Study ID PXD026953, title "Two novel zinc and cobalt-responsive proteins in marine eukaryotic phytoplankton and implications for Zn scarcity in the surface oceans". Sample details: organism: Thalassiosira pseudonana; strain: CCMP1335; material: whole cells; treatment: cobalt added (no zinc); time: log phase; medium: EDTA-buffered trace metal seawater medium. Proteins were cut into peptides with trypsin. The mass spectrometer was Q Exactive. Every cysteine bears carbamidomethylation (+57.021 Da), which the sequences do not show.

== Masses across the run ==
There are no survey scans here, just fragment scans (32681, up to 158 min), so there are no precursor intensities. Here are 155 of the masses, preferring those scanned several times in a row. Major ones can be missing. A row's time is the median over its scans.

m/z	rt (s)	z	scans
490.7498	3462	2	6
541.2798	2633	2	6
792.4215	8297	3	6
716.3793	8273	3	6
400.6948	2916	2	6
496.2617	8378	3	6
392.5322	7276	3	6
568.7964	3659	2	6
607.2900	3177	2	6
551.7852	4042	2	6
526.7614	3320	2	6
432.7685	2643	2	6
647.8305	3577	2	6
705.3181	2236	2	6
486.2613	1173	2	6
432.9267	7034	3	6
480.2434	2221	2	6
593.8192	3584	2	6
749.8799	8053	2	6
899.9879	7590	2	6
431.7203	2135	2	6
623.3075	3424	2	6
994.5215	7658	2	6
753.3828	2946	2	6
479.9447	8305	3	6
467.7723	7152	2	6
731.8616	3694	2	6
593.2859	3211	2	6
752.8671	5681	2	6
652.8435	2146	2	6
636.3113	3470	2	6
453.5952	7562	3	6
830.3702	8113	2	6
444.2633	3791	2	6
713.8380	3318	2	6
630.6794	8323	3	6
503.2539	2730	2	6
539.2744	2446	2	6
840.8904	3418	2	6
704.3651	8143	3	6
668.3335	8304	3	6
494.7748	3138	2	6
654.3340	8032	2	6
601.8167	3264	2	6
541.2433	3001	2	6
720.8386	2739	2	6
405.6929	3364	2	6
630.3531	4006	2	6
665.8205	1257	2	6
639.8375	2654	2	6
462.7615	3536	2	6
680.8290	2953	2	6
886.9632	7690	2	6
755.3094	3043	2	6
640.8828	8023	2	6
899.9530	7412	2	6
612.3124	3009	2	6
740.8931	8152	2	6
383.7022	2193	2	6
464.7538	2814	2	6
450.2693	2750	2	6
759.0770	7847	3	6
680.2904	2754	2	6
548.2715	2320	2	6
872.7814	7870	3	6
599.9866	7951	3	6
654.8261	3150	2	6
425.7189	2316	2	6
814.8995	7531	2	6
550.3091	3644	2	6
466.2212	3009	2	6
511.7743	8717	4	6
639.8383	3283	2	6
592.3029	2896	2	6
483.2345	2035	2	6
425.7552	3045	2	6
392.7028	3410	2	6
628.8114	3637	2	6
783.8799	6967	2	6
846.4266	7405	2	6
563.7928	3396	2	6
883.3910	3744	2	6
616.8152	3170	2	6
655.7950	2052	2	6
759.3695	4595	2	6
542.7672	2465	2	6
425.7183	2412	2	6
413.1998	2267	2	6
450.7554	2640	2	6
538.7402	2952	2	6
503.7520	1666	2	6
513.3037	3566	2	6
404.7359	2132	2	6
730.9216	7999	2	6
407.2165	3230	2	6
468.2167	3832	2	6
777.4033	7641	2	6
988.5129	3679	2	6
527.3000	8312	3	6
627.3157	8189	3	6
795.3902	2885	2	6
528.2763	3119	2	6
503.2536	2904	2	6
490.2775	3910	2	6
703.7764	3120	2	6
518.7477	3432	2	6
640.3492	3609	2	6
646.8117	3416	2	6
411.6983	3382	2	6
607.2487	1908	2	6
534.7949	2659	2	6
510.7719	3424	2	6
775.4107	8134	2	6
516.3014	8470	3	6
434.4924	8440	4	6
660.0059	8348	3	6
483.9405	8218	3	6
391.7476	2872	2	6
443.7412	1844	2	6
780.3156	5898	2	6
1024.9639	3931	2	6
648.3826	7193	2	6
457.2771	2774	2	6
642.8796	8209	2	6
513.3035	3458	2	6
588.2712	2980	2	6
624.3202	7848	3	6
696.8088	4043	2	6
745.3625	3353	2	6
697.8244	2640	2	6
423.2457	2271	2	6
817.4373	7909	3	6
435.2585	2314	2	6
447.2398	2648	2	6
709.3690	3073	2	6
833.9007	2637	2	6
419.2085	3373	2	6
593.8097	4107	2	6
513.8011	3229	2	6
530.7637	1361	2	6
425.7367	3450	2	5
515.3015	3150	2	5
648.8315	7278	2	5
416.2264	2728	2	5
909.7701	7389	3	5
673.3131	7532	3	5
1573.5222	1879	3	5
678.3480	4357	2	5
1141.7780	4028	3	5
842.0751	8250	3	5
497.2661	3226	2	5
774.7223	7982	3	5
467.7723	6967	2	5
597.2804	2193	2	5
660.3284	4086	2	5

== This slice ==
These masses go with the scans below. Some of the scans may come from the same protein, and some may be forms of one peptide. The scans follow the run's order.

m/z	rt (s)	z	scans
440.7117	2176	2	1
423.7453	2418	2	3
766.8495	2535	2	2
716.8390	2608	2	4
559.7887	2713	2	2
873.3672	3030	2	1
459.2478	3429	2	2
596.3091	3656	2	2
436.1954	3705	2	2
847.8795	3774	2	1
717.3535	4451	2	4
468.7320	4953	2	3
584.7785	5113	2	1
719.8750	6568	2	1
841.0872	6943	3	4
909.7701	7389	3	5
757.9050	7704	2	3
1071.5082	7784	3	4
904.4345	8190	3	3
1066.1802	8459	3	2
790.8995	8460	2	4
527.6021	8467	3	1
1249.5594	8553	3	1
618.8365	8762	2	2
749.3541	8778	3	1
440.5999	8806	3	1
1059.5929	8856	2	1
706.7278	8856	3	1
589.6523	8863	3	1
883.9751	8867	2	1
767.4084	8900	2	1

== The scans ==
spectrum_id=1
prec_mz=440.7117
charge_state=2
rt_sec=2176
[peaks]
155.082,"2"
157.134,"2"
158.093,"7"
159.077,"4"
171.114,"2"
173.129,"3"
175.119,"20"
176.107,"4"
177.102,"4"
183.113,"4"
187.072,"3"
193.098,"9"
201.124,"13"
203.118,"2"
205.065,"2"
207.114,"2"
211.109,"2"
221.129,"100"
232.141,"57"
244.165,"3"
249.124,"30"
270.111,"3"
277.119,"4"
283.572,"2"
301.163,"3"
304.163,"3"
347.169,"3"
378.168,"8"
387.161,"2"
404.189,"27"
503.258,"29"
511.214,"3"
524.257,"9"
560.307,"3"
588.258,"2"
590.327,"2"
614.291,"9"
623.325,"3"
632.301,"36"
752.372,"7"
Identified fragments: [(175.119, "y(1) +R"), (232.141, "y(2) +G"), (347.169, "y(3) +N[Deamidated]"), (404.189, "y(4) +G"), (503.258, "y(5) +V"), (632.301, "y(6) +E"), (249.124, "b(2) +TF"), (378.168, "b(3) +E"), (158.093, "y(1)-NH3"), (387.161, "y(4)-NH3"), (614.291, "y(6)-H2O"), (221.129, "a(2)"), (277.119, "int. FE")]
First choice: TFEVGN[Deamidated]GR
How sure: firm, 99%

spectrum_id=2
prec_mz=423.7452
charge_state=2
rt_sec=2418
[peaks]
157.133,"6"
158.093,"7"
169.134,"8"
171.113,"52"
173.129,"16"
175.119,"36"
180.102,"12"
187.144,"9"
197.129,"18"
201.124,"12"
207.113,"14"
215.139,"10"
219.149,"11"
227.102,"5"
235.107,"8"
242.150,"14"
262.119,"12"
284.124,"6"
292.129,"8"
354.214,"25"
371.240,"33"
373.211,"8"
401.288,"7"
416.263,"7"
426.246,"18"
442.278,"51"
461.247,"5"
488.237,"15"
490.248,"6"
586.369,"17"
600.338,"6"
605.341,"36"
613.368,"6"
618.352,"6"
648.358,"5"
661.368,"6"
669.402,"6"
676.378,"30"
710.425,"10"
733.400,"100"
Identified fragments: [(175.119, "y(1) +R"), (371.240, "y(3) +PV"), (442.278, "y(4) +A"), (605.341, "y(5) +Y"), (676.378, "y(6) +A"), (733.400, "y(7) +G"), (171.113, "b(2) +LG"), (242.150, "b(3) +A"), (158.093, "y(1)-NH3"), (354.214, "y(3)-NH3"), (169.134, "int. PV-CO"), (197.129, "int. PV"), (207.113, "int. AY-CO"), (235.107, "int. AY"), (292.129, "int. GAY")]
First choice: LGAYAPVR
How sure: firm, 99%

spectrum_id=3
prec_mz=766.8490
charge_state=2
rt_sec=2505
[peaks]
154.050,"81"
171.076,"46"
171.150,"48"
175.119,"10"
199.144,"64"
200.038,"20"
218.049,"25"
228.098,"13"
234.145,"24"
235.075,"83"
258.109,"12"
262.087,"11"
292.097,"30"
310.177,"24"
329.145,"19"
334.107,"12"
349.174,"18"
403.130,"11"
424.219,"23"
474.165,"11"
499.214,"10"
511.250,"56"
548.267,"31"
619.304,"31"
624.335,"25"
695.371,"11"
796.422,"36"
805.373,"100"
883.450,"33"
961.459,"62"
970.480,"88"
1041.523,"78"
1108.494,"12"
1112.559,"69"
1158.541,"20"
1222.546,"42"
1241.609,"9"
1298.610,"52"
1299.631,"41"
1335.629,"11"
Identified fragments: [(310.177, "y(2) +YK"), (424.219, "y(3) +N"), (511.250, "y(4) +S"), (624.335, "y(5) +L"), (695.371, "y(6) +A"), (796.422, "y(7) +T"), (883.450, "y(8) +S"), (970.480, "y(9) +S"), (1041.523, "y(10) +A"), (1112.559, "y(11) +A"), (1241.609, "y(12) +E"), (1298.610, "y(13) +G"), (235.075, "b(2) +SM[Oxidation]"), (292.097, "b(3) +G"), (548.267, "y(11)-NH3(2+)"), (171.076, "b(2)-CH4SO"), (228.098, "b(3)-CH4SO"), (403.130, "b(4)-H2O"), (474.165, "b(5)-H2O"), (499.214, "b(6)-CH4SO"), (258.109, "int. GEA"), (329.145, "int. GEAA"), (334.107, "int. M[Oxidation]GE")]
First choice: SM[Oxidation]GEAASSTALSNYK
How sure: firm, 99%

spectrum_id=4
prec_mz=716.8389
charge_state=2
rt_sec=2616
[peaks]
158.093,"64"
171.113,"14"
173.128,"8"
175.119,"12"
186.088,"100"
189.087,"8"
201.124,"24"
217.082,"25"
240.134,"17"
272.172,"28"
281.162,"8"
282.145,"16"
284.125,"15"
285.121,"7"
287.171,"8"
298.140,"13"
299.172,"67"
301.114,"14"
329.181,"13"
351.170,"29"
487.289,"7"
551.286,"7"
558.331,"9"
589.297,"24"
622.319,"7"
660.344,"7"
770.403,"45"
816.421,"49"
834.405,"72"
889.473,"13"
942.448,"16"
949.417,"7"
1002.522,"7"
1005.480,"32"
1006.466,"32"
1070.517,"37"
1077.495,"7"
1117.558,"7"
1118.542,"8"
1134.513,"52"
Identified fragments: [(351.170, "y(3) +GM[Oxidation]K"), (551.286, "y(5) +SI"), (622.319, "y(6) +A"), (834.405, "y(8) +PD"), (1077.495, "y(11) +AGD"), (1134.513, "y(12) +G"), (186.088, "b(2) +NA"), (299.172, "b(3) +I"), (287.171, "y(3)-CH4SO"), (487.289, "y(5)-CH4SO"), (770.403, "y(8)-CH4SO"), (942.448, "y(10)-CH4SO"), (1070.517, "y(12)-CH4SO"), (281.162, "b(3)-H2O"), (282.145, "b(3)-NH3"), (158.093, "a(2)"), (171.113, "int. IG"), (173.128, "int. SI-CO"), (201.124, "int. SI"), (284.125, "int. PDA"), (301.114, "int. GAGD"), (329.181, "int. ASIG")]
First choice: NAIGAGDPDASIGM[Oxidation]K
How sure: firm, 99%

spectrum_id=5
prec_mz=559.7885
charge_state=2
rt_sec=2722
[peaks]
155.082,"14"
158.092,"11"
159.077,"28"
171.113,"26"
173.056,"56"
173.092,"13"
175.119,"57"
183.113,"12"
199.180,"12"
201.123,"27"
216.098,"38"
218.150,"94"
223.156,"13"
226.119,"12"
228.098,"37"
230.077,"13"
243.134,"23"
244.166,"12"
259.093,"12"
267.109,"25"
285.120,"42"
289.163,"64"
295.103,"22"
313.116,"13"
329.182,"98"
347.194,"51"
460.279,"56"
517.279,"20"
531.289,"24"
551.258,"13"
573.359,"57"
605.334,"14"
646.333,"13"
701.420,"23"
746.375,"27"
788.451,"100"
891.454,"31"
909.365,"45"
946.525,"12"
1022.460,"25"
Identified fragments: [(218.150, "y(2) +AK"), (347.194, "y(3) +E"), (460.279, "y(4) +L"), (573.359, "y(5) +L"), (701.420, "y(6) +Q"), (788.451, "y(7) +S"), (946.525, "y(9) +GT"), (173.056, "b(2) +GD"), (230.077, "b(3) +G"), (201.123, "y(2)-NH3"), (329.182, "y(3)-H2O"), (313.116, "b(4)-H2O"), (159.077, "int. GT"), (216.098, "int. SQ"), (243.134, "int. LE")]
First choice: GDGTSQLLEAK
How sure: firm, 99%

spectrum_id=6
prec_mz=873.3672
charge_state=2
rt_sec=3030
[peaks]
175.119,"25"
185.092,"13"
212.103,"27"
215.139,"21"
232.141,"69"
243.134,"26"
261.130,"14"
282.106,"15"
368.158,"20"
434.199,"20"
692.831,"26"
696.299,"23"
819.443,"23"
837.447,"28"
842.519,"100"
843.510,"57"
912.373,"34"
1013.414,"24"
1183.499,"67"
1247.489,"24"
Identified fragments: [(175.119, "y(1) +R"), (232.141, "y(2) +G"), (434.199, "y(4) +SD"), (696.299, "y(6) +FD"), (912.373, "y(8) +SE"), (1013.414, "y(9) +T"), (1247.489, "y(11) +SM[Oxidation]"), (212.103, "b(2) +NP"), (282.106, "b(3)-NH3"), (368.158, "b(4)-H2O"), (185.092, "int. PS")]
First choice: NPSSLSM[Oxidation]TSEFDSDGR
How sure: firm, 99%

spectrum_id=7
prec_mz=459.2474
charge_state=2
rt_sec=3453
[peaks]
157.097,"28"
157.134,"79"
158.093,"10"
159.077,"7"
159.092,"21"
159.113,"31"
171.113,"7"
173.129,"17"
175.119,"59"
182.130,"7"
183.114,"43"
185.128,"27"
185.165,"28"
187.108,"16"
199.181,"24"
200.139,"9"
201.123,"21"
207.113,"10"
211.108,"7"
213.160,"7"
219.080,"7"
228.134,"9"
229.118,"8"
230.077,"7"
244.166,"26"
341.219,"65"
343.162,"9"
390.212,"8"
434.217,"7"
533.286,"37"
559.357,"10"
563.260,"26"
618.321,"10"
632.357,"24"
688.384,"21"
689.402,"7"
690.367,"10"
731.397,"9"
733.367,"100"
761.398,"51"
Identified fragments: [(175.119, "y(1) +R"), (533.286, "y(4) +NIM"), (632.357, "y(5) +V"), (761.398, "y(6) +E"), (157.097, "b(2) +GV"), (158.093, "y(1)-NH3"), (343.162, "int. EVN")]
First choice: GVEVNIMR
How sure: good, 95%

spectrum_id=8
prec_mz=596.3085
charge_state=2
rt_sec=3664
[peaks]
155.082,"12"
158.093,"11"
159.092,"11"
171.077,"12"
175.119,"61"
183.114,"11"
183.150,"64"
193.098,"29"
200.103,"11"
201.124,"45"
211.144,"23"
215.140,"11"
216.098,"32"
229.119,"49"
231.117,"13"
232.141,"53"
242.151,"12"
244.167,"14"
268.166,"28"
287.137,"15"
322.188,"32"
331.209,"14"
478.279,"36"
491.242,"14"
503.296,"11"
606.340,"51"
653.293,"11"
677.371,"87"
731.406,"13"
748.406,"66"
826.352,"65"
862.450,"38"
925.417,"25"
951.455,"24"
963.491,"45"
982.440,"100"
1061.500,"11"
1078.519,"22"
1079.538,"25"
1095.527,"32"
Identified fragments: [(175.119, "y(1) +R"), (232.141, "y(2) +G"), (331.209, "y(3) +V"), (478.279, "y(4) +F"), (606.340, "y(5) +Q"), (677.371, "y(6) +A"), (748.406, "y(7) +A"), (862.450, "y(8) +N"), (963.491, "y(9) +T"), (1078.519, "y(10) +D"), (229.119, "b(2) +LD"), (158.093, "y(1)-NH3"), (1061.500, "y(10)-NH3"), (201.124, "a(2)"), (200.103, "int. AQ"), (216.098, "int. TN"), (287.137, "int. TNA")]
First choice: LDTNAAQFVGR
How sure: firm, 99%

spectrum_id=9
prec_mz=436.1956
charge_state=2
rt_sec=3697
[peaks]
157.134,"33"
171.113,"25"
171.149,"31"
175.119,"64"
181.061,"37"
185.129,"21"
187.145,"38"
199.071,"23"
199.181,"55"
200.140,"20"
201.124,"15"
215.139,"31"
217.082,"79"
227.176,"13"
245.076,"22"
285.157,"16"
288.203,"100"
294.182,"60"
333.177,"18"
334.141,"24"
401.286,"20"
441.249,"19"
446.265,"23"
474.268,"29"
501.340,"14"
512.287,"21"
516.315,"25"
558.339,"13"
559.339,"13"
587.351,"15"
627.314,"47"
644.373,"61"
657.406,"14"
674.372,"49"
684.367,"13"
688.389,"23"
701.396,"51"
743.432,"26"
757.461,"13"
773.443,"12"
Identified fragments: [(294.182, "y(2) +FK"), (441.249, "y(3) +F"), (512.287, "y(4) +A"), (627.314, "y(5) +D"), (245.076, "b(2) +DE"), (217.082, "a(2)"), (334.141, "int. DAF")]
First choice: DEDAFFK
How sure: good, 95%

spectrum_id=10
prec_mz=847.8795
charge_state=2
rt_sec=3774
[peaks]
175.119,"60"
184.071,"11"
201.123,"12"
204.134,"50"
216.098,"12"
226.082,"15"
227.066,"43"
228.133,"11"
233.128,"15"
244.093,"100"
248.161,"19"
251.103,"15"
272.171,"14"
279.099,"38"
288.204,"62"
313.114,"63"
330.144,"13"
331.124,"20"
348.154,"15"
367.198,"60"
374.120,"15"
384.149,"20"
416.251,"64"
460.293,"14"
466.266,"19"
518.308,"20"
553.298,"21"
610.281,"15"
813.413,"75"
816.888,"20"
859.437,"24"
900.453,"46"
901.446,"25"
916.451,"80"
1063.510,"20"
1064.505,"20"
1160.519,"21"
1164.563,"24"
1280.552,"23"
Identified fragments: [(204.134, "y(2) +GK"), (367.198, "y(3) +Y"), (466.266, "y(4) +V"), (553.298, "y(5) +S"), (813.413, "y(7) +PY"), (900.453, "y(8) +S"), (1063.510, "y(9) +Y"), (1164.563, "y(10) +T"), (244.093, "b(2) +DQ"), (331.124, "b(3) +S"), (226.082, "b(2)-H2O"), (227.066, "b(2)-NH3"), (313.114, "b(3)-H2O"), (384.149, "b(4)-H2O"), (216.098, "a(2)"), (251.103, "int. YS"), (330.144, "int. YSP-H2O"), (348.154, "int. YSP"), (1064.505, "y(9)+i")]
First choice: DQSAETYSPYSVYGK
How sure: firm, 99%

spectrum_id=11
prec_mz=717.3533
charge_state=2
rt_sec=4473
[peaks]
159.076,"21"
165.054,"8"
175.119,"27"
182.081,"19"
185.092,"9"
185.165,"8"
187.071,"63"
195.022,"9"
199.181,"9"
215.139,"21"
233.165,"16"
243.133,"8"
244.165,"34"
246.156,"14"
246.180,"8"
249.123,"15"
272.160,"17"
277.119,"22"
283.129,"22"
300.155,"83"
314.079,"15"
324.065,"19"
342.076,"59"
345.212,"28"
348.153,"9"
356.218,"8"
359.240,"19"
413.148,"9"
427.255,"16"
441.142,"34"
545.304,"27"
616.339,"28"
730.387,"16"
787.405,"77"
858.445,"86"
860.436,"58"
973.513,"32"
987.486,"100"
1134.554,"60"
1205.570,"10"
Identified fragments: [(175.119, "y(1) +R"), (246.156, "y(2) +A"), (359.240, "y(3) +I"), (545.304, "y(5) +GE"), (616.339, "y(6) +A"), (730.387, "y(7) +N"), (787.405, "y(8) +G"), (858.445, "y(9) +A"), (987.486, "y(10) +E"), (1134.554, "y(11) +F"), (187.071, "b(2) +DA"), (300.155, "b(3) +L"), (159.076, "a(2)"), (272.160, "a(3)"), (215.139, "int. EI-CO"), (243.133, "int. EI"), (249.123, "int. FE-CO"), (277.119, "int. FE"), (348.153, "int. FEA")]
First choice: DALFEAGNAGEIAR
How sure: firm, 99%

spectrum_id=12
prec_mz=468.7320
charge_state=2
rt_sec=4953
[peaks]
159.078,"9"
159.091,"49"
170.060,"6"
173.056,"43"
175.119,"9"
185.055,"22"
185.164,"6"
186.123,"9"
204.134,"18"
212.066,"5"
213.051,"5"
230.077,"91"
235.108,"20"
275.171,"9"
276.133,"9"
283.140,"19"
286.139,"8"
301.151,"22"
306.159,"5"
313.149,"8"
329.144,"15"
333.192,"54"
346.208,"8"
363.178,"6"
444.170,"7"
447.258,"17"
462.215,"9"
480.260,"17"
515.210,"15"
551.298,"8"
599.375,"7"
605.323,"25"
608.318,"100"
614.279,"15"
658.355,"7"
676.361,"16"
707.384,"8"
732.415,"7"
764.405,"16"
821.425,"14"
Identified fragments: [(333.192, "y(2) +WK"), (480.260, "y(3) +F"), (551.298, "y(4) +A"), (608.318, "y(5) +G"), (707.384, "y(6) +V"), (764.405, "y(7) +G"), (821.425, "y(8) +G"), (173.056, "b(2) +N[Deamidated]G"), (230.077, "b(3) +G"), (329.144, "b(4) +V"), (212.066, "b(3)-H2O"), (213.051, "b(3)-NH3"), (301.151, "a(4)"), (276.133, "int. GAF"), (462.215, "int. GAFW"), (159.091, "imm W")]
First choice: N[Deamidated]GGVGAFWK
How sure: firm, 99%

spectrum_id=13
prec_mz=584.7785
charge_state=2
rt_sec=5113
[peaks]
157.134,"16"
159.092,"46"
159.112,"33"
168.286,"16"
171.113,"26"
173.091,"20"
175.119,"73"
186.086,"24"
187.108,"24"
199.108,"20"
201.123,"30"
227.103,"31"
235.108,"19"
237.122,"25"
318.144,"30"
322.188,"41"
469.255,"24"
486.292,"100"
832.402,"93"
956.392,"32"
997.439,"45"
Identified fragments: none made
First choice: no reliable match

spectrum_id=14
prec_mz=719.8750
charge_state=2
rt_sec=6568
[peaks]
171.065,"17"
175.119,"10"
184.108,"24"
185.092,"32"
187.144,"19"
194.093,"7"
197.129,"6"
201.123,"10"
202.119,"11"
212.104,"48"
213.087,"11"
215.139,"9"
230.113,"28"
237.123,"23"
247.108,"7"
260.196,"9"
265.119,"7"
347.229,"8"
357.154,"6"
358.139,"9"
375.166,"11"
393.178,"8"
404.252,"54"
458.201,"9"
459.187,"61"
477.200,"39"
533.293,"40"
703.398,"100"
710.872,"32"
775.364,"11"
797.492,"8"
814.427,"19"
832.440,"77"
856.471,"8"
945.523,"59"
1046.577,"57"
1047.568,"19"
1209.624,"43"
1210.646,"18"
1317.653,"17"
Identified fragments: [(260.196, "y(2) +LK"), (347.229, "y(3) +S"), (404.252, "y(4) +G"), (533.293, "y(5) +E"), (703.398, "y(7) +GI"), (832.440, "y(8) +E"), (945.523, "y(9) +L"), (1046.577, "y(10) +T"), (1209.624, "y(11) +Y"), (230.113, "b(2) +QT"), (393.178, "b(3) +Y"), (814.427, "y(8)-H2O"), (212.104, "b(2)-H2O"), (213.087, "b(2)-NH3"), (375.166, "b(3)-H2O"), (477.200, "b(4)-NH3"), (775.364, "b(7)-H2O"), (202.119, "a(2)"), (710.872, "p-H2O(2+)"), (187.144, "int. TL-CO"), (197.129, "int. TL-H2O"), (201.123, "int. SL"), (215.139, "int. TL"), (237.123, "int. TY-CO"), (247.108, "int. TY-H2O"), (265.119, "int. TY")]
First choice: QTYTLEGIEGSLK
How sure: firm, 99%

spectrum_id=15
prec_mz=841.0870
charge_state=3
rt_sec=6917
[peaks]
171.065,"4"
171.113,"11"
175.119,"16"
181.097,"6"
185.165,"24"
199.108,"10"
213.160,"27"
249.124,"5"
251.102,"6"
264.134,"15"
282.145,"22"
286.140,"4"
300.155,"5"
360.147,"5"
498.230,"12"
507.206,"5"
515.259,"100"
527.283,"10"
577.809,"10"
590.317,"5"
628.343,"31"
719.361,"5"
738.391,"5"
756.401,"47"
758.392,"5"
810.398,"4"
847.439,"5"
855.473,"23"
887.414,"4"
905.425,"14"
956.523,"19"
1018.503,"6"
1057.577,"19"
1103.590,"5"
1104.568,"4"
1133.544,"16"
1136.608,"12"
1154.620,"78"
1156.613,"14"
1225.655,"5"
Identified fragments: [(175.119, "y(1) +R"), (181.097, "y(3)(2+) +GE"), (515.259, "y(5) +PG"), (628.343, "y(6) +L"), (756.401, "y(7) +Q"), (855.473, "y(8) +V"), (956.523, "y(9) +T"), (1057.577, "y(10) +T"), (1154.620, "y(11) +P"), (577.809, "y(11)(2+)"), (1225.655, "y(12) +A"), (213.160, "b(2) +IV"), (590.317, "b(5) +FTE"), (719.361, "b(6) +E"), (905.425, "b(8) +EG"), (1018.503, "b(9) +I"), (1133.544, "b(10) +D"), (498.230, "y(5)-NH3"), (249.124, "y(5)-H2O(2+)"), (738.391, "y(7)-H2O"), (1136.608, "y(11)-H2O"), (887.414, "b(8)-H2O"), (185.165, "a(2)"), (171.113, "int. GI"), (199.108, "int. PT"), (282.145, "int. EGI-H2O"), (286.140, "int. GID"), (300.155, "int. EGI"), (507.206, "int. FTEE"), (527.283, "int. PTTVQ")]
First choice: IVFTEEEGIDYAPTTVQLPGGER
How sure: firm, 99%

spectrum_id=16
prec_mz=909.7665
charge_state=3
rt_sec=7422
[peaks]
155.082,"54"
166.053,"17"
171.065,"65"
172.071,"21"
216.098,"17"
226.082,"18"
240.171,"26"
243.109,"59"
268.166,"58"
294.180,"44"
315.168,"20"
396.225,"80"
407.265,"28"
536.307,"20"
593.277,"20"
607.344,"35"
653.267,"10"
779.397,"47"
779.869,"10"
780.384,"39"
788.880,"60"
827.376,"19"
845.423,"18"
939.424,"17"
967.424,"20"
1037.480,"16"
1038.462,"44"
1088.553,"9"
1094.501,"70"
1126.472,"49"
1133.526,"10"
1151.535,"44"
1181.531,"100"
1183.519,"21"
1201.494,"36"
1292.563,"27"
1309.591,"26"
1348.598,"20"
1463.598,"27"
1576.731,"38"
Identified fragments: [(294.180, "y(2) +FK"), (407.265, "y(3) +L"), (536.307, "y(4) +E"), (607.344, "y(5) +A"), (779.397, "y(7) +GD"), (1037.480, "y(9) +EE"), (1094.501, "y(10) +G"), (1181.531, "y(11) +S"), (1309.591, "y(12) +Q"), (1576.731, "y(15) +PGL"), (788.880, "y(15)(2+)"), (845.423, "y(16)(2+) +L"), (315.168, "b(4)"), (967.424, "b(10)"), (1038.462, "b(11) +A"), (1151.535, "b(12) +L"), (1292.563, "y(12)-NH3"), (779.869, "y(15)-H2O(2+)"), (1133.526, "b(12)-H2O"), (939.424, "a(10)"), (155.082, "int. PG"), (216.098, "int. QS"), (268.166, "int. LPG"), (396.225, "int. PGLQ")]
First choice: GGVTGYDM[Oxidation]AVALPGLQSGEEGDAELFK
How sure: firm, 99%

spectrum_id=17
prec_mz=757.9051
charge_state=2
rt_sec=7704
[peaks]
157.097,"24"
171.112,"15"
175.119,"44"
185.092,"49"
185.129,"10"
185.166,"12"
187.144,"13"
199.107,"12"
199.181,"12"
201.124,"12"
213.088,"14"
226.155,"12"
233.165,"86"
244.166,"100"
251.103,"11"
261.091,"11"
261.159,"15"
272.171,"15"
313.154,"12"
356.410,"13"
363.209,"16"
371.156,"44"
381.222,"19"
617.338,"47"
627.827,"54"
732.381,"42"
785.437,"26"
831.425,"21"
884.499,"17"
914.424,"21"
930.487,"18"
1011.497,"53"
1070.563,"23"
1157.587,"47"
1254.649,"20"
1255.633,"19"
Identified fragments: [(244.166, "y(2) +PK"), (381.222, "y(3) +H"), (785.437, "y(6) +QYL"), (884.499, "y(7) +V"), (1070.563, "y(9) +GE"), (1157.587, "y(10) +S"), (1254.649, "y(11) +P"), (627.827, "y(11)(2+)"), (261.159, "b(2) +IF"), (226.155, "y(2)-H2O"), (233.165, "a(2)"), (157.097, "int. PS-CO"), (185.092, "int. PS"), (371.156, "int. PSGE")]
First choice: IFPSGEVQYLHPK
How sure: firm, 99%

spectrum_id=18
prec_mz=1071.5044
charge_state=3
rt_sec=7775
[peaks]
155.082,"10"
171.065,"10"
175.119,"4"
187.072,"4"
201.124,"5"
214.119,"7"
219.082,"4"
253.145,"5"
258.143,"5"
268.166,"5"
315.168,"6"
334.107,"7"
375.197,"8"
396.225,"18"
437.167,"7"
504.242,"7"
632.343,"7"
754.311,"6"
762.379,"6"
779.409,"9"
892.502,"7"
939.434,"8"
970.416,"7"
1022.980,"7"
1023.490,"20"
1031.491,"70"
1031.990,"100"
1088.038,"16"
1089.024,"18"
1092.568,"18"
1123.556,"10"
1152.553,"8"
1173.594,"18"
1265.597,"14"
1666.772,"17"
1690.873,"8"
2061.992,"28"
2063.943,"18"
Relative to scan 16, the neutral mass is about 485.21 Da heavier. Shared peaks include scan 16's b(4). Moved by the same mass, divided by the ion's charge: that scan's y(2) to 779.409 (y(6) here), y(5) to 1092.568 (y(9) here), y(11) to 1666.772 (y(15) here), y(15)(2+) to 1031.491 (y(19)(2+) here), y(16)(2+) to 1088.038 (y(20)(2+) here).
Identified fragments: [(375.197, "y(3) +NNK"), (504.242, "y(4) +E"), (632.343, "y(5) +K"), (779.409, "y(6) +F"), (892.502, "y(7) +L"), (1092.568, "y(9) +AE"), (1666.772, "y(15)"), (2061.992, "y(19)"), (1031.491, "y(19)(2+)"), (1088.038, "y(20)(2+) +L"), (1123.556, "y(21)(2+) +A"), (214.119, "b(3) +GGV"), (315.168, "b(4) +T"), (762.379, "y(6)-NH3"), (1022.980, "y(19)-NH3(2+)"), (155.082, "int. PG"), (187.072, "int. GE"), (201.124, "int. VT"), (219.082, "int. M[Oxidation]A"), (268.166, "int. LPG"), (334.107, "int. DM[Oxidation]A"), (396.225, "int. PGLQ"), (437.167, "int. TGYD"), (1031.990, "y(19)(2+)+i")]
First choice: GGVTGYDM[Oxidation]AVALPGLQSGEEGDAELFKENNK
How sure: good, 90%

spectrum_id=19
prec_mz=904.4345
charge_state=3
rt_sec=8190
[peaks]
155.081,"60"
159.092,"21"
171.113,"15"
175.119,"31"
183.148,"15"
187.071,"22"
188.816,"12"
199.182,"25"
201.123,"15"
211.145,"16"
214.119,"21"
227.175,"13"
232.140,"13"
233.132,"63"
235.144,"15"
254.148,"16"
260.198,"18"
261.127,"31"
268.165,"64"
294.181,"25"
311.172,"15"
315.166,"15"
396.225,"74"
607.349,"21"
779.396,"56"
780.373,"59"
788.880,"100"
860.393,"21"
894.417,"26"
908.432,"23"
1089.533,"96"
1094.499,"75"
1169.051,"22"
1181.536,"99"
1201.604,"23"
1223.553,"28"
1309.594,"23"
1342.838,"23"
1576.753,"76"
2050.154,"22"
Against scan 16, the neutral mass is about 16.00 Da lighter. The peaks in common include scan 16's y(2), y(5), y(7), y(10), y(11), y(12), y(15) and y(15)(2+).
Identified fragments: [(294.181, "y(2) +FK"), (607.349, "y(5) +AEL"), (779.396, "y(7) +GD"), (908.432, "y(8) +E"), (1094.499, "y(10) +GE"), (1181.536, "y(11) +S"), (1309.594, "y(12) +Q"), (1576.753, "y(15) +PGL"), (788.880, "y(15)(2+)"), (214.119, "b(3) +GGV"), (315.166, "b(4) +T"), (780.373, "y(15)-NH3(2+)"), (155.081, "int. PG"), (171.113, "int. AV"), (183.148, "int. LP-CO"), (187.071, "int. GE"), (201.123, "int. VT"), (211.145, "int. LP"), (268.165, "int. LPG"), (396.225, "int. PGLQ")]
First choice: GGVTGYDMAVALPGLQSGEEGDAELFK
How sure: good, 90%

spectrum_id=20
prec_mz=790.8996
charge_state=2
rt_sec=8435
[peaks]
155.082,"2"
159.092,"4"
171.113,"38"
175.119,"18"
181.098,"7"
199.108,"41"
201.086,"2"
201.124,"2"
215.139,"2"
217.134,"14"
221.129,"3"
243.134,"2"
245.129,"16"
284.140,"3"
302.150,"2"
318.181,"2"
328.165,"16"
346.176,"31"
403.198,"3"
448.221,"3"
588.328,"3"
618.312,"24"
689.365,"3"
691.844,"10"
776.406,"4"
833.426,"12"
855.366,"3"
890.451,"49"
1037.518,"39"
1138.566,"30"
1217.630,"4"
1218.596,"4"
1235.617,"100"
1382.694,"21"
Identified fragments: [(175.119, "y(1) +R"), (588.328, "y(5)"), (776.406, "y(7) +ST"), (833.426, "y(8) +G"), (890.451, "y(9) +G"), (1037.518, "y(10) +F"), (1138.566, "y(11) +T"), (1235.617, "y(12) +P"), (618.312, "y(12)(2+)"), (1382.694, "y(13) +F"), (691.844, "y(13)(2+)"), (199.108, "b(2) +TP"), (346.176, "b(3) +F"), (1218.596, "y(12)-NH3"), (181.098, "b(2)-H2O"), (328.165, "b(3)-H2O"), (171.113, "a(2)"), (318.181, "a(3)"), (217.134, "int. PF-CO"), (245.129, "int. PF"), (403.198, "int. PTFG"), (159.092, "imm W")]
First choice: TPFPTFGGSTGGWLR
How sure: firm, 99%

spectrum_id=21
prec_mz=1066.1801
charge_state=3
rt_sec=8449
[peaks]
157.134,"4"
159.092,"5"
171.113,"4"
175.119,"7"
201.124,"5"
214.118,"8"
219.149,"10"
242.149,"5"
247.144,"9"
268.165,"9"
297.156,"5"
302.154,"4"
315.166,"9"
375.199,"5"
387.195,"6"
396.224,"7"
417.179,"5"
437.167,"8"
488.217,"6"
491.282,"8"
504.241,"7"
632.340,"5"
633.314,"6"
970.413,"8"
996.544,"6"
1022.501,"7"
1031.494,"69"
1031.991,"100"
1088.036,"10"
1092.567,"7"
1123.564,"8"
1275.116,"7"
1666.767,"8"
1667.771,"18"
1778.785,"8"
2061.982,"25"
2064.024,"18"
Relative to scan 18, this peptide measures about 15.97 Da lighter. Recurring here: that scan's y(4), y(5), y(9), y(15), y(19), y(19)(2+), y(20)(2+) and y(21)(2+).
Identified fragments: [(375.199, "y(3) +NNK"), (504.241, "y(4) +E"), (632.340, "y(5) +K"), (1092.567, "y(9)"), (1666.767, "y(15)"), (2061.982, "y(19)"), (1031.494, "y(19)(2+)"), (1088.036, "y(20)(2+) +L"), (1123.564, "y(21)(2+) +A"), (214.118, "b(3) +GGV"), (315.166, "b(4) +T"), (1022.501, "y(19)-H2O(2+)"), (297.156, "b(4)-H2O"), (242.149, "int. AVA"), (268.165, "int. LPG"), (302.154, "int. MAV"), (396.224, "int. PGLQ"), (417.179, "int. DMAV"), (437.167, "int. TGYD"), (1031.991, "y(19)(2+)+i")]
First choice: GGVTGYDMAVALPGLQSGEEGDAELFKENNK
How sure: good, 90%

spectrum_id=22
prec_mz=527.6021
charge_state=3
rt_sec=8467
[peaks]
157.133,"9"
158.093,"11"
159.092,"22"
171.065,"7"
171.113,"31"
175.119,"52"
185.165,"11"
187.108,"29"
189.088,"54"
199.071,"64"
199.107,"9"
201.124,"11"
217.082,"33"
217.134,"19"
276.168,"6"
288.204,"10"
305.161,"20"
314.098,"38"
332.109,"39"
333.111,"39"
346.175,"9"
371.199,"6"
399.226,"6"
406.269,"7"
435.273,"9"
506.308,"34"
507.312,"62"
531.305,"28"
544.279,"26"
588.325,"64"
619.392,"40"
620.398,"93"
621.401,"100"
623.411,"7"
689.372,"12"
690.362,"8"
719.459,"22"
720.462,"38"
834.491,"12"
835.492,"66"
The same neutral mass as scan 20, in a different charge state. Recurring here: that scan's b(2), b(3), y(1) and y(5).
Identified fragments: [(175.119, "y(1) +R"), (288.204, "y(2) +L"), (531.305, "y(4) +GW"), (588.325, "y(5) +G"), (689.372, "y(6) +T"), (199.107, "b(2) +TP"), (346.175, "b(3) +F"), (544.279, "b(5) +PT"), (158.093, "y(1)-NH3"), (171.113, "a(2)"), (159.092, "imm W")]
First choice: TPFPTFGGSTGGWLR
How sure: firm, 99%

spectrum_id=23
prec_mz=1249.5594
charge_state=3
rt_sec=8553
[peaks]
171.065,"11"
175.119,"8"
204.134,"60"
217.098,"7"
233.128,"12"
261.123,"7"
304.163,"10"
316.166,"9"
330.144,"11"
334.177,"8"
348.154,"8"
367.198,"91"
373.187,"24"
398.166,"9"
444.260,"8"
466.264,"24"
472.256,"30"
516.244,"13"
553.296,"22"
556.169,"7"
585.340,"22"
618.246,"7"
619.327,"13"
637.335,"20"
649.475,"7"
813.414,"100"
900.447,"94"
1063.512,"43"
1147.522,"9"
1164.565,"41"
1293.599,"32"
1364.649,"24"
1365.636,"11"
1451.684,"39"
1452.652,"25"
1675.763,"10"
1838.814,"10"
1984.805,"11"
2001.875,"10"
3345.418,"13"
Relative to scan 10, this peptide measures about 2051.91 Da heavier. Recurring here: that scan's y(2), y(3), y(4), y(5), y(7), y(8), y(9) and y(10).
Identified fragments: [(204.134, "y(2) +GK"), (367.198, "y(3) +Y"), (466.264, "y(4) +V"), (553.296, "y(5) +S"), (813.414, "y(7) +PY"), (900.447, "y(8) +S"), (1063.512, "y(9) +Y"), (1164.565, "y(10) +T"), (1293.599, "y(11) +E"), (1364.649, "y(12) +A"), (1451.684, "y(13) +S"), (1838.814, "y(17)"), (2001.875, "y(18) +Y"), (334.177, "b(3) +FSV"), (637.335, "b(6) +FGV"), (1147.522, "y(10)-NH3"), (217.098, "b(2)-H2O"), (316.166, "b(3)-H2O"), (619.327, "b(6)-H2O"), (233.128, "int. PY-CO"), (261.123, "int. PY"), (304.163, "int. VFG"), (330.144, "int. YSP-H2O"), (348.154, "int. YSP")]
First choice: FSVFGVIGDGTSYSEGAAYGSDQSAETYSPYSVYGK
How sure: good, 90%

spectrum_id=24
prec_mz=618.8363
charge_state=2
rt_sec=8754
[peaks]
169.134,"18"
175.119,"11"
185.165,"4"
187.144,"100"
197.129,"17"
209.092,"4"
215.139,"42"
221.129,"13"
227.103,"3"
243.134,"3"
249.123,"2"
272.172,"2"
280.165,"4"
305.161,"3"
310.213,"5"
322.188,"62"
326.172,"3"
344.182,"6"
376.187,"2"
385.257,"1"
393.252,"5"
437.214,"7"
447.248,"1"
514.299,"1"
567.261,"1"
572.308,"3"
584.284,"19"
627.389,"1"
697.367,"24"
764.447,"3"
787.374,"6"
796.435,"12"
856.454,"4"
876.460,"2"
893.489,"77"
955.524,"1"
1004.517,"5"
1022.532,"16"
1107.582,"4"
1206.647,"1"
Identified fragments: [(175.119, "y(1) +R"), (322.188, "y(2) +F"), (437.214, "y(3) +D"), (584.284, "y(4) +F"), (697.367, "y(5) +I"), (796.435, "y(6) +V"), (893.489, "y(7) +P"), (447.248, "y(7)(2+)"), (1022.532, "y(8) +E"), (215.139, "b(2) +TL"), (344.182, "b(3) +E"), (305.161, "y(2)-NH3"), (567.261, "y(4)-NH3"), (876.460, "y(7)-NH3"), (1004.517, "y(8)-H2O"), (197.129, "b(2)-H2O"), (326.172, "b(3)-H2O"), (187.144, "a(2)"), (209.092, "int. EP-H2O"), (227.103, "int. EP"), (243.134, "int. LE"), (310.213, "int. PVI"), (376.187, "int. IFD"), (572.308, "int. PVIFD")]
First choice: TLEPVIFDFR
How sure: firm, 99%

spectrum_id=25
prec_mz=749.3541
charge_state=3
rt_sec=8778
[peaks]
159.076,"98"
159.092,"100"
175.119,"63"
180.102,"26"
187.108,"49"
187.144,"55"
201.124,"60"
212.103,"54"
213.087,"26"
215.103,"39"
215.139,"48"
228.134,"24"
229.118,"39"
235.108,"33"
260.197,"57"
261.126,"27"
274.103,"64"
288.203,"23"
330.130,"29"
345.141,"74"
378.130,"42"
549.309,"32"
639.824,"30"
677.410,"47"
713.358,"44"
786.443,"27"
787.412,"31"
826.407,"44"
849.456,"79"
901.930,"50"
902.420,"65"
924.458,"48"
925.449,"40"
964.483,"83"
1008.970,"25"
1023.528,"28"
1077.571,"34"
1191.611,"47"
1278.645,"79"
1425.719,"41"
Identified fragments: [(175.119, "y(1) +R"), (288.203, "y(2) +L"), (549.309, "y(4) +FN"), (677.410, "y(5) +K"), (849.456, "y(7) +GD"), (964.483, "y(8) +D"), (1077.571, "y(9) +L"), (1191.611, "y(10) +N"), (1278.645, "y(11) +S"), (639.824, "y(11)(2+)"), (1425.719, "y(12) +F"), (713.358, "y(12)(2+)"), (901.930, "y(15)(2+) +DDF"), (1008.970, "y(17)(2+) +DV"), (159.076, "b(2) +AS"), (345.141, "b(4) +AD"), (212.103, "b(3)-H2O"), (187.108, "int. DV-CO"), (201.124, "int. LD-CO"), (215.103, "int. DV"), (228.134, "int. NL"), (229.118, "int. LD"), (235.108, "int. FS"), (274.103, "int. SAD"), (330.130, "int. DVD"), (378.130, "int. DDF")]
First choice: ASADVDDFFSNLDGDKFNLR
How sure: firm, 99%

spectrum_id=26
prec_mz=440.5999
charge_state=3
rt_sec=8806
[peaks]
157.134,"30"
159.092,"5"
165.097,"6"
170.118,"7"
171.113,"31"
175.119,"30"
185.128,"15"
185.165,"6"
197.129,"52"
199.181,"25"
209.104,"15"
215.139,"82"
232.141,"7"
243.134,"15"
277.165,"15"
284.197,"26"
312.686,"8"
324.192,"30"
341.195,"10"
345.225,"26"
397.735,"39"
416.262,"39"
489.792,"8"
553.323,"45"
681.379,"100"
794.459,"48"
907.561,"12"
Identified fragments: [(175.119, "y(1) +R"), (232.141, "y(2) +G"), (345.225, "y(3) +L"), (416.262, "y(4) +A"), (553.323, "y(5) +H"), (277.165, "y(5)(2+)"), (312.686, "y(6)(2+) +A"), (681.379, "y(7) +G"), (341.195, "y(7)(2+)"), (794.459, "y(8) +L"), (397.735, "y(8)(2+)"), (907.561, "y(9) +L"), (489.792, "y(10)(2+) +A"), (243.134, "b(2) +EI"), (324.192, "b(3)-H2O"), (215.139, "a(2)"), (157.134, "int. AL-CO"), (171.113, "int. VA"), (185.128, "int. AL"), (209.104, "int. AH"), (284.197, "int. IVA")]
First choice: EIVALLGAHALGR
How sure: firm, 99%

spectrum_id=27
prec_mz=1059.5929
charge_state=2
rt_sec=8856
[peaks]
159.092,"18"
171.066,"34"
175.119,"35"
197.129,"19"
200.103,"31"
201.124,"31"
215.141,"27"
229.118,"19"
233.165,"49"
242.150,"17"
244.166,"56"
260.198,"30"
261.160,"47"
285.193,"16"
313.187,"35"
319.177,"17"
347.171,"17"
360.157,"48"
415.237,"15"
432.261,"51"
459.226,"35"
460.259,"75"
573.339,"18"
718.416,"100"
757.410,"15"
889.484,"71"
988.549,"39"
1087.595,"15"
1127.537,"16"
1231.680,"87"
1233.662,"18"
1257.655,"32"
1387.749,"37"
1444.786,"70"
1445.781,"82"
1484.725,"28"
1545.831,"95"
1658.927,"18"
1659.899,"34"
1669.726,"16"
Identified fragments: [(260.198, "y(2) +LK"), (718.416, "y(6)"), (889.484, "y(8) +GN"), (988.549, "y(9) +V"), (1087.595, "y(10) +V"), (1231.680, "y(12) +GS"), (1387.749, "y(14) +GV"), (1444.786, "y(15) +G"), (1545.831, "y(16) +T"), (1658.927, "y(17) +I"), (261.160, "b(2) +FL"), (460.259, "b(5) +AGA"), (573.339, "b(6) +I"), (233.165, "a(2)"), (432.261, "a(5)"), (197.129, "int. IT-H2O"), (200.103, "int. AGA"), (215.141, "int. IT"), (242.150, "int. LAG"), (313.187, "int. LAGA"), (360.157, "int. PFD"), (459.226, "int. PFDV"), (1445.781, "y(15)+i")]
First choice: FLAGAITGGVGSVVGNPFDVLK
How sure: good, 90%

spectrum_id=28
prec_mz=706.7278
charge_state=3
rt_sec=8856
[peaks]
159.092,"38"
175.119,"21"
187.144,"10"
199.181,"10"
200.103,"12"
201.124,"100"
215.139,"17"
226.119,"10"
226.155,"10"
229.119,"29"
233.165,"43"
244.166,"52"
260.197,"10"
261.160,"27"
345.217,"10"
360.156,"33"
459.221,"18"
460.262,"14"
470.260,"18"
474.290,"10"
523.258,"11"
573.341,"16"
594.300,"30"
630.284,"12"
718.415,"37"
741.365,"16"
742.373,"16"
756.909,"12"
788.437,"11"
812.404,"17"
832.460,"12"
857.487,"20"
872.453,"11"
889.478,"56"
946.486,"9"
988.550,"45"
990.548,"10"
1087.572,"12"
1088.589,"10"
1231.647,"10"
The same neutral mass as scan 27, in a different charge state and at about the same time. The peaks in common include scan 27's b(2), b(5), b(6), y(2), y(6), y(8) and y(9).
Identified fragments: [(260.197, "y(2) +LK"), (474.290, "y(4) +DV"), (718.415, "y(6) +PF"), (832.460, "y(7) +N"), (889.478, "y(8) +G"), (988.550, "y(9) +V"), (261.160, "b(2) +FL"), (460.262, "b(5) +AGA"), (573.341, "b(6) +I"), (788.437, "b(9) +TGG"), (872.453, "y(8)-NH3"), (233.165, "a(2)"), (200.103, "int. AGA"), (360.156, "int. PFD")]
First choice: FLAGAITGGVGSVVGNPFDVLK
How sure: firm, 99%

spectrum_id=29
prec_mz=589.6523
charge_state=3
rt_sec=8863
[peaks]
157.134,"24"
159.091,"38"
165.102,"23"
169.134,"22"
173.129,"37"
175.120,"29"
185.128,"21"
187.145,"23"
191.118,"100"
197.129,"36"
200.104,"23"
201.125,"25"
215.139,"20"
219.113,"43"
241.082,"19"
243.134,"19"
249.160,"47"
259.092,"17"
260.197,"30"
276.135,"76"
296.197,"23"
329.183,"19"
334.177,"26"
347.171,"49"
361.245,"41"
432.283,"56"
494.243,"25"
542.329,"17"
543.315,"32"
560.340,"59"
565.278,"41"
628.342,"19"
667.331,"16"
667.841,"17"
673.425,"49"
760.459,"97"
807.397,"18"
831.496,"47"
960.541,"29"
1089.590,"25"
Identified fragments: [(260.197, "y(2) +LK"), (361.245, "y(3) +T"), (432.283, "y(4) +A"), (560.340, "y(5) +Q"), (673.425, "y(6) +L"), (760.459, "y(7) +S"), (831.496, "y(8) +A"), (960.541, "y(9) +E"), (1089.590, "y(10) +E"), (219.113, "b(2) +AF"), (494.243, "b(4) +FQ"), (565.278, "b(5) +A"), (542.329, "y(5)-H2O"), (543.315, "y(5)-NH3"), (191.118, "a(2)"), (157.134, "int. AI-CO"), (173.129, "int. SL-CO"), (185.128, "int. AI"), (187.145, "int. TL-CO"), (197.129, "int. TL-H2O"), (200.104, "int. QA"), (201.125, "int. SL"), (215.139, "int. TL"), (241.082, "int. EE-H2O"), (243.134, "int. IE"), (259.092, "int. EE"), (276.135, "int. FQ"), (329.183, "int. SLQ"), (347.171, "int. FQA")]
First choice: AFFQAIEEASLQATLK
How sure: firm, 99%

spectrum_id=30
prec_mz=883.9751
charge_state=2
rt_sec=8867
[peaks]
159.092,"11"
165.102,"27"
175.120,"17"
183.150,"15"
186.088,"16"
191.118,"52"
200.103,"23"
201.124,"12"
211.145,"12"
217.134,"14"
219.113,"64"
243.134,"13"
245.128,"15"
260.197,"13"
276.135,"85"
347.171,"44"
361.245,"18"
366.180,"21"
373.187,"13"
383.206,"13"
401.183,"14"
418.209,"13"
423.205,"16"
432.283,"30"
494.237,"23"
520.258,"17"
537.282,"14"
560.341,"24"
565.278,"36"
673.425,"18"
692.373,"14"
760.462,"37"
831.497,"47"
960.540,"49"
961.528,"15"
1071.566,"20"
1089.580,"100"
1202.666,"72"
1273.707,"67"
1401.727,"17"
The same neutral mass as scan 29, in a different charge state and at about the same time. Recurring here: scan 29's y(3), y(4), y(5), y(6), y(7), y(8), y(9) and y(10).
Identified fragments: [(260.197, "y(2) +LK"), (361.245, "y(3) +T"), (432.283, "y(4) +A"), (560.341, "y(5) +Q"), (673.425, "y(6) +L"), (760.462, "y(7) +S"), (831.497, "y(8) +A"), (960.540, "y(9) +E"), (1089.580, "y(10) +E"), (1202.666, "y(11) +I"), (1273.707, "y(12) +A"), (219.113, "b(2) +AF"), (366.180, "b(3) +F"), (494.237, "b(4) +Q"), (565.278, "b(5) +A"), (1071.566, "y(10)-H2O"), (692.373, "y(13)-H2O(2+)"), (191.118, "a(2)"), (537.282, "a(5)"), (200.103, "int. QA"), (201.124, "int. SL"), (243.134, "int. IE"), (276.135, "int. FQ"), (347.171, "int. FQA"), (423.205, "int. FFQ")]
First choice: AFFQAIEEASLQATLK
How sure: firm, 99%

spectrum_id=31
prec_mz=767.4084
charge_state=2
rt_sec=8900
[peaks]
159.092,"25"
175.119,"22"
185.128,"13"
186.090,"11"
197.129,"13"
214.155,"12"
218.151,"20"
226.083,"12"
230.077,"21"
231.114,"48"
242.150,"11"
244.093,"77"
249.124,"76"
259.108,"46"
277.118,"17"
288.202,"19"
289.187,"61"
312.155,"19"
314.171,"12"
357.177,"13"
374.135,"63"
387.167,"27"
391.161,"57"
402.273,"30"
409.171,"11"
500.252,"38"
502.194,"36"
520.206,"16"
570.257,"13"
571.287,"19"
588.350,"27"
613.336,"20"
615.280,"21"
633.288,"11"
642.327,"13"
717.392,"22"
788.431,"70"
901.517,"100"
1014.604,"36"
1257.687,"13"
Identified fragments: [(218.151, "y(2) +AK"), (289.187, "y(3) +A"), (402.273, "y(4) +I"), (588.350, "y(5) +W"), (717.392, "y(6) +E"), (788.431, "y(7) +A"), (901.517, "y(8) +I"), (1014.604, "y(9) +I"), (1257.687, "y(11) +DQ"), (277.118, "b(2) +EF"), (520.206, "b(4) +DQ"), (633.288, "b(5) +I"), (259.108, "b(2)-H2O"), (374.135, "b(3)-H2O"), (502.194, "b(4)-H2O"), (615.280, "b(5)-H2O"), (249.124, "a(2)"), (185.128, "int. IA"), (214.155, "int. QI-CO"), (242.150, "int. QI"), (244.093, "int. DQ"), (314.171, "int. IAE"), (357.177, "int. DQI"), (387.167, "int. AEW"), (391.161, "int. FDQ"), (500.252, "int. IAEW"), (159.092, "imm W")]
First choice: EFDQIIAEWIAAK
How sure: good, 90%

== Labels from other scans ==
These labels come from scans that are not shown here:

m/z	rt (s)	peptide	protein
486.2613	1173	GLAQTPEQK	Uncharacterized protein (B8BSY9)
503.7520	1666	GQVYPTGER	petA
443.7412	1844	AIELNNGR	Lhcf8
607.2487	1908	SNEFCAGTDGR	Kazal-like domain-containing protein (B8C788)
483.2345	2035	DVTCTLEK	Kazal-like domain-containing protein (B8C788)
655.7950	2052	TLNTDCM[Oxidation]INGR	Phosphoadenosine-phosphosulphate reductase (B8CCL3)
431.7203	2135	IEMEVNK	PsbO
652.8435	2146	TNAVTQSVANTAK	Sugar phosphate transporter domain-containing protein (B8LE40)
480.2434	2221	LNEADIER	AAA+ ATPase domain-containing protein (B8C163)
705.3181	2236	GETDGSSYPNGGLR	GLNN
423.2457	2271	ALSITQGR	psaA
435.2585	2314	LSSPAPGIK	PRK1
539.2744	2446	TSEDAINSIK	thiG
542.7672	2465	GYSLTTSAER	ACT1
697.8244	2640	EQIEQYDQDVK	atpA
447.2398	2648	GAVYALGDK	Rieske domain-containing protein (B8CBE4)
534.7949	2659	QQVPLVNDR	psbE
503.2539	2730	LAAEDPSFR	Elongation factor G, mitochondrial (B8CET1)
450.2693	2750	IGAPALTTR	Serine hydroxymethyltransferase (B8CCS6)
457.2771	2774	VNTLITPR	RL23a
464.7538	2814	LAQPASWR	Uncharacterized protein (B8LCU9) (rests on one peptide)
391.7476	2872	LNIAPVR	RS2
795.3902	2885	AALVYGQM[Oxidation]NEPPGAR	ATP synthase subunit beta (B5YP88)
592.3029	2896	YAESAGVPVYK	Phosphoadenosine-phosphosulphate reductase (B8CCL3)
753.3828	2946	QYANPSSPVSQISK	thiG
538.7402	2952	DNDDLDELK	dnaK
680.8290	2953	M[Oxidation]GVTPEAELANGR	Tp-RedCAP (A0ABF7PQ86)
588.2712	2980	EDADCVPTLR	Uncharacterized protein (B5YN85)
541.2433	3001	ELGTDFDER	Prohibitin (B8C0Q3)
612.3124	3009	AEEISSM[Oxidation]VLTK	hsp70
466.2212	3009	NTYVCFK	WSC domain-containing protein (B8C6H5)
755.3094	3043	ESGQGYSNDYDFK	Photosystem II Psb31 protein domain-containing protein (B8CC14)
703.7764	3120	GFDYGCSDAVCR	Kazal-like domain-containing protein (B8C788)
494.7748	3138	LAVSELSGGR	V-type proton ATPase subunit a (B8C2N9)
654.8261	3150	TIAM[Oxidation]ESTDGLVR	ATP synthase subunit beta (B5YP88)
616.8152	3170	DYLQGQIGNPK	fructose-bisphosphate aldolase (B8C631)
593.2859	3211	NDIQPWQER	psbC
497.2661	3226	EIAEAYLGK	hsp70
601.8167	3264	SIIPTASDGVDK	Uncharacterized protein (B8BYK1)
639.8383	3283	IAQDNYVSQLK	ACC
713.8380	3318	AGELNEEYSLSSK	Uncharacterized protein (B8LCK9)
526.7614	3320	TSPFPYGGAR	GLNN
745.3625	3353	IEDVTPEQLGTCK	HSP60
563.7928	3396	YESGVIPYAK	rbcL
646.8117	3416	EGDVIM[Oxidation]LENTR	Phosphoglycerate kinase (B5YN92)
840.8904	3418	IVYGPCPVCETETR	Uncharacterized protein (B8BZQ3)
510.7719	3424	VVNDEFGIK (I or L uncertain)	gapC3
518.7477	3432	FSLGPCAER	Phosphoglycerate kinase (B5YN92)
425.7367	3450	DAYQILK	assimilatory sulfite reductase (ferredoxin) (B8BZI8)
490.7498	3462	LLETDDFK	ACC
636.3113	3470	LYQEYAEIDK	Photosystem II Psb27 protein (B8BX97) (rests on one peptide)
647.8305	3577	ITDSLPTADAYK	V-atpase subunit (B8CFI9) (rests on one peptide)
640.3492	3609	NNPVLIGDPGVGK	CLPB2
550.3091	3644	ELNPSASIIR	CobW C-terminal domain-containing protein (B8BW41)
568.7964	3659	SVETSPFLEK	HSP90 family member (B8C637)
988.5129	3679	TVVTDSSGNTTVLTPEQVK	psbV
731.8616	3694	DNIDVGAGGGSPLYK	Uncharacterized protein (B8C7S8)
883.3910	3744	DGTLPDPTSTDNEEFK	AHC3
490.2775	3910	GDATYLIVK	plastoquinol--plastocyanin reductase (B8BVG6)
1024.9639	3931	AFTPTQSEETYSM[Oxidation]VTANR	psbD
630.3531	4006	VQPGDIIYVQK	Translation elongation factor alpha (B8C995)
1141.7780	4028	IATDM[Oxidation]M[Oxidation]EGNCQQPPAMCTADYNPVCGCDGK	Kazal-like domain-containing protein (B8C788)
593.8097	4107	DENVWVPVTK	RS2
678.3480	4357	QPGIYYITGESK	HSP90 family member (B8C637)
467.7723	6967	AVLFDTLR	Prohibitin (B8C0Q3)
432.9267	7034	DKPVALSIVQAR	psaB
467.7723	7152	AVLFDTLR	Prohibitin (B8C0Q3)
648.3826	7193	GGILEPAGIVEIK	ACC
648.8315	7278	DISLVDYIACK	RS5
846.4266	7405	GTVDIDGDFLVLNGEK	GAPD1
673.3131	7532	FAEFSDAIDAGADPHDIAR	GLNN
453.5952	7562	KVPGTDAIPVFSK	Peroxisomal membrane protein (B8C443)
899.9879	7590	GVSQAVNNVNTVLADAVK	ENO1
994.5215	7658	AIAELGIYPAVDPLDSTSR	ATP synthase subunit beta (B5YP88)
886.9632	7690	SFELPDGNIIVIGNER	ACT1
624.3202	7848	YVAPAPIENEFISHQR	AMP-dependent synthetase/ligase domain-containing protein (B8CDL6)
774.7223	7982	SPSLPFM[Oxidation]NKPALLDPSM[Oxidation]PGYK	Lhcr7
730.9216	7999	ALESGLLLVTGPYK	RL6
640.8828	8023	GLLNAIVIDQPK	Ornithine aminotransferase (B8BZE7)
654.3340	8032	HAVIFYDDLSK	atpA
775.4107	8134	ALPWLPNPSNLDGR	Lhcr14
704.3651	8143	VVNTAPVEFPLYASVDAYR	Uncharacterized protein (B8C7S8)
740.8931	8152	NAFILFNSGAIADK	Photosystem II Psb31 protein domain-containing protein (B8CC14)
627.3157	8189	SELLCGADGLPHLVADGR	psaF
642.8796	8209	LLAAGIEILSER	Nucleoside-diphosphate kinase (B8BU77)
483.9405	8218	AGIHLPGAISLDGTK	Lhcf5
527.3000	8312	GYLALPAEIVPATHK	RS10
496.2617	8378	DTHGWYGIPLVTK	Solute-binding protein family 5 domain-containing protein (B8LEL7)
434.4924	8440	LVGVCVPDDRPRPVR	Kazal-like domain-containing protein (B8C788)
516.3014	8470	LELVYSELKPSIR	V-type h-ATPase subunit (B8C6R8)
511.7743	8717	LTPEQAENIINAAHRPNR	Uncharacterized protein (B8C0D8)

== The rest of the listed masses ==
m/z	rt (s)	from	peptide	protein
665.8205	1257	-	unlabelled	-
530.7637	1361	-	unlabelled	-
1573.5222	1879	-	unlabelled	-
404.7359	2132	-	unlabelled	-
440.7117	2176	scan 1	TFEVGN[Deamidated]GR	PsbO
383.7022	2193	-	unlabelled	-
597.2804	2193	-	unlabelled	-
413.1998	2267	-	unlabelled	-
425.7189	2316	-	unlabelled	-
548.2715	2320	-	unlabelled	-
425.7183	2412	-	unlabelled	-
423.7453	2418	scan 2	LGAYAPVR	Mitochondrial carrier protein (B8BSF4)
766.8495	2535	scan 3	SM[Oxidation]GEAASSTALSNYK	Heat shock protein belonging to the HSP70 family (B8BQL0)
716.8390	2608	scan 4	NAIGAGDPDASIGM[Oxidation]K	Mitochondrial carrier protein (B8BSF4)
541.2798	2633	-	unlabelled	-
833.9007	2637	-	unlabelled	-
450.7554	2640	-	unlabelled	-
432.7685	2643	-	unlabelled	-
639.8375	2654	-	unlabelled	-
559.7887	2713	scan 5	GDGTSQLLEAK	CENP-V/GFA domain-containing protein (B8C0A2)
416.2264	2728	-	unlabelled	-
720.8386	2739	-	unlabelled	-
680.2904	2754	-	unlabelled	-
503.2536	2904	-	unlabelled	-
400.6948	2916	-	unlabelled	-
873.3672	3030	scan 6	NPSSLSM[Oxidation]TSEFDSDGR	NADPH nitrite reductase (B8BTJ8)
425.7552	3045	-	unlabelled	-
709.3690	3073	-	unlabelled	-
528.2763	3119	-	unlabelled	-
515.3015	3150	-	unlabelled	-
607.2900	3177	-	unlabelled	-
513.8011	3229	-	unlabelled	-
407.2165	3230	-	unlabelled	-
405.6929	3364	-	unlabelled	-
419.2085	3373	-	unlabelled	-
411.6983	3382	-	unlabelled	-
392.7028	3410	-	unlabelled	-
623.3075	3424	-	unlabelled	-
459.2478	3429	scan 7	GVEVNIMR	Mitochondrial carrier protein (B8BSF4)
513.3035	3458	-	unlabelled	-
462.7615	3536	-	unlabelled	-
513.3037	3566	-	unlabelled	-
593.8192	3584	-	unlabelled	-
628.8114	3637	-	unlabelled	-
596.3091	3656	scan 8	LDTNAAQFVGR	Uncharacterized protein (B8CE63)
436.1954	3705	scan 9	DEDAFFK	Cytochrome c peroxidase, mitochondrial (B8CBC5)
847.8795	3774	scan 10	DQSAETYSPYSVYGK	Uncharacterized protein (B8BSY9)
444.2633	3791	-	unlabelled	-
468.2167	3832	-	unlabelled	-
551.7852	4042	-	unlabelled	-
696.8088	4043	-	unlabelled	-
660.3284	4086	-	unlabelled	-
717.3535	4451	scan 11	DALFEAGNAGEIAR	Uncharacterized protein (B8BSY9)
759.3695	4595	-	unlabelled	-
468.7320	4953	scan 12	N[Deamidated]GGVGAFWK	Mitochondrial carrier protein (B8BSF4)
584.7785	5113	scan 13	unlabelled	-
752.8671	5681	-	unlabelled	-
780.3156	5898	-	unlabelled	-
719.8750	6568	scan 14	QTYTLEGIEGSLK	PsbO
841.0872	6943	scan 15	IVFTEEEGIDYAPTTVQLPGGER	PsbO
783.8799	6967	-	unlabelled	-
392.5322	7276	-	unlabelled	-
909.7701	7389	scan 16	GGVTGYDM[Oxidation]AVALPGLQSGEEGDAELFK	PsbO
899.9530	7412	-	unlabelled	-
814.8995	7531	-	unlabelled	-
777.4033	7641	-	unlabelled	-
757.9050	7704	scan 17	IFPSGEVQYLHPK	psaD
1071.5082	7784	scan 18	GGVTGYDM[Oxidation]AVALPGLQSGEEGDAELFKENNK	PsbO
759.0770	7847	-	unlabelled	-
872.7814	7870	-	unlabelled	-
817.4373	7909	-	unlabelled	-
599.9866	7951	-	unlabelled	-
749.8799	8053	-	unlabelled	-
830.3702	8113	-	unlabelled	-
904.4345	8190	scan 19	GGVTGYDMAVALPGLQSGEEGDAELFK	PsbO
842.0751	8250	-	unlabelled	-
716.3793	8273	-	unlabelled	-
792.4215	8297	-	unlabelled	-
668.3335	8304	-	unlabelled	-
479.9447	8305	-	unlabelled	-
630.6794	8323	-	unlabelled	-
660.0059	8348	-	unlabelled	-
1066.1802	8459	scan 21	GGVTGYDMAVALPGLQSGEEGDAELFKENNK	PsbO
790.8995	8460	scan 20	TPFPTFGGSTGGWLR	psaD
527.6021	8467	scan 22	TPFPTFGGSTGGWLR	psaD
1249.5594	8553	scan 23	FSVFGVIGDGTSYSEGAAYGSDQSAETYSPYSVYGK	Uncharacterized protein (B8BSY9)
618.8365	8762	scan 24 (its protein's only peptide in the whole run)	TLEPVIFDFR	Spondin domain-containing protein (B8BZ53) (rests on one peptide)
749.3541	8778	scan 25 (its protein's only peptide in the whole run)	ASADVDDFFSNLDGDKFNLR	Uncharacterized protein (B8C1S0) (rests on one peptide)
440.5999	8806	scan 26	EIVALLGAHALGR	Cytochrome c peroxidase, mitochondrial (B8CBC5)
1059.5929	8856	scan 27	FLAGAITGGVGSVVGNPFDVLK	Mitochondrial carrier protein (B8BSF4)
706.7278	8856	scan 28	FLAGAITGGVGSVVGNPFDVLK	Mitochondrial carrier protein (B8BSF4)
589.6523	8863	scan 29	AFFQAIEEASLQATLK	Uncharacterized protein (B8BSY9)
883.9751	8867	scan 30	AFFQAIEEASLQATLK	Uncharacterized protein (B8BSY9)
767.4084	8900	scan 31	EFDQIIAEWIAAK	Heat shock protein belonging to the HSP70 family (B8BQL0)

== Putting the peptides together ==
- Scans 1, 14, 15, 16, 18, 19 and 21: 5 peptides of Oxygen-evolving enhancer protein 1 (PsbO, B8C4I5, Thalassiosira pseudonana). These scans cover residues 133-145, 151-173 and 219-257 of its 305 residues.
- Scans 2, 4, 7, 12, 27 and 28: 5 peptides of Mitochondrial carrier protein (THAPSDRAFT_21069, B8BSF4, Thalassiosira pseudonana). These scans cover residues 54-62, 79-123 and 154-161 of its 282 residues.
- Scans 3 and 31: 2 peptides of Heat shock protein belonging to the HSP70 family (HSP70_1, B8BQL0, Thalassiosira pseudonana). These scans cover residues 46-60 and 250-262 of its 821 residues.
- Scans 9 and 26: 2 peptides of Cytochrome c peroxidase, mitochondrial (THAPSDRAFT_37054, B8CBC5, Thalassiosira pseudonana). These scans cover residues 126-138 and 219-225 of its 251 residues.
- Scans 10, 11, 23, 29 and 30: 4 peptides of Uncharacterized protein (THAPSDRAFT_20603, B8BSY9, Thalassiosira pseudonana). These scans cover residues 63-98, 103-116 and 173-188 of its 211 residues.
- Scans 17, 20 and 22: 2 peptides of Photosystem I reaction center subunit II (psaD, A0T0T5, Thalassiosira pseudonana). These scans cover residues 7-21 and 86-98 of its 139 residues.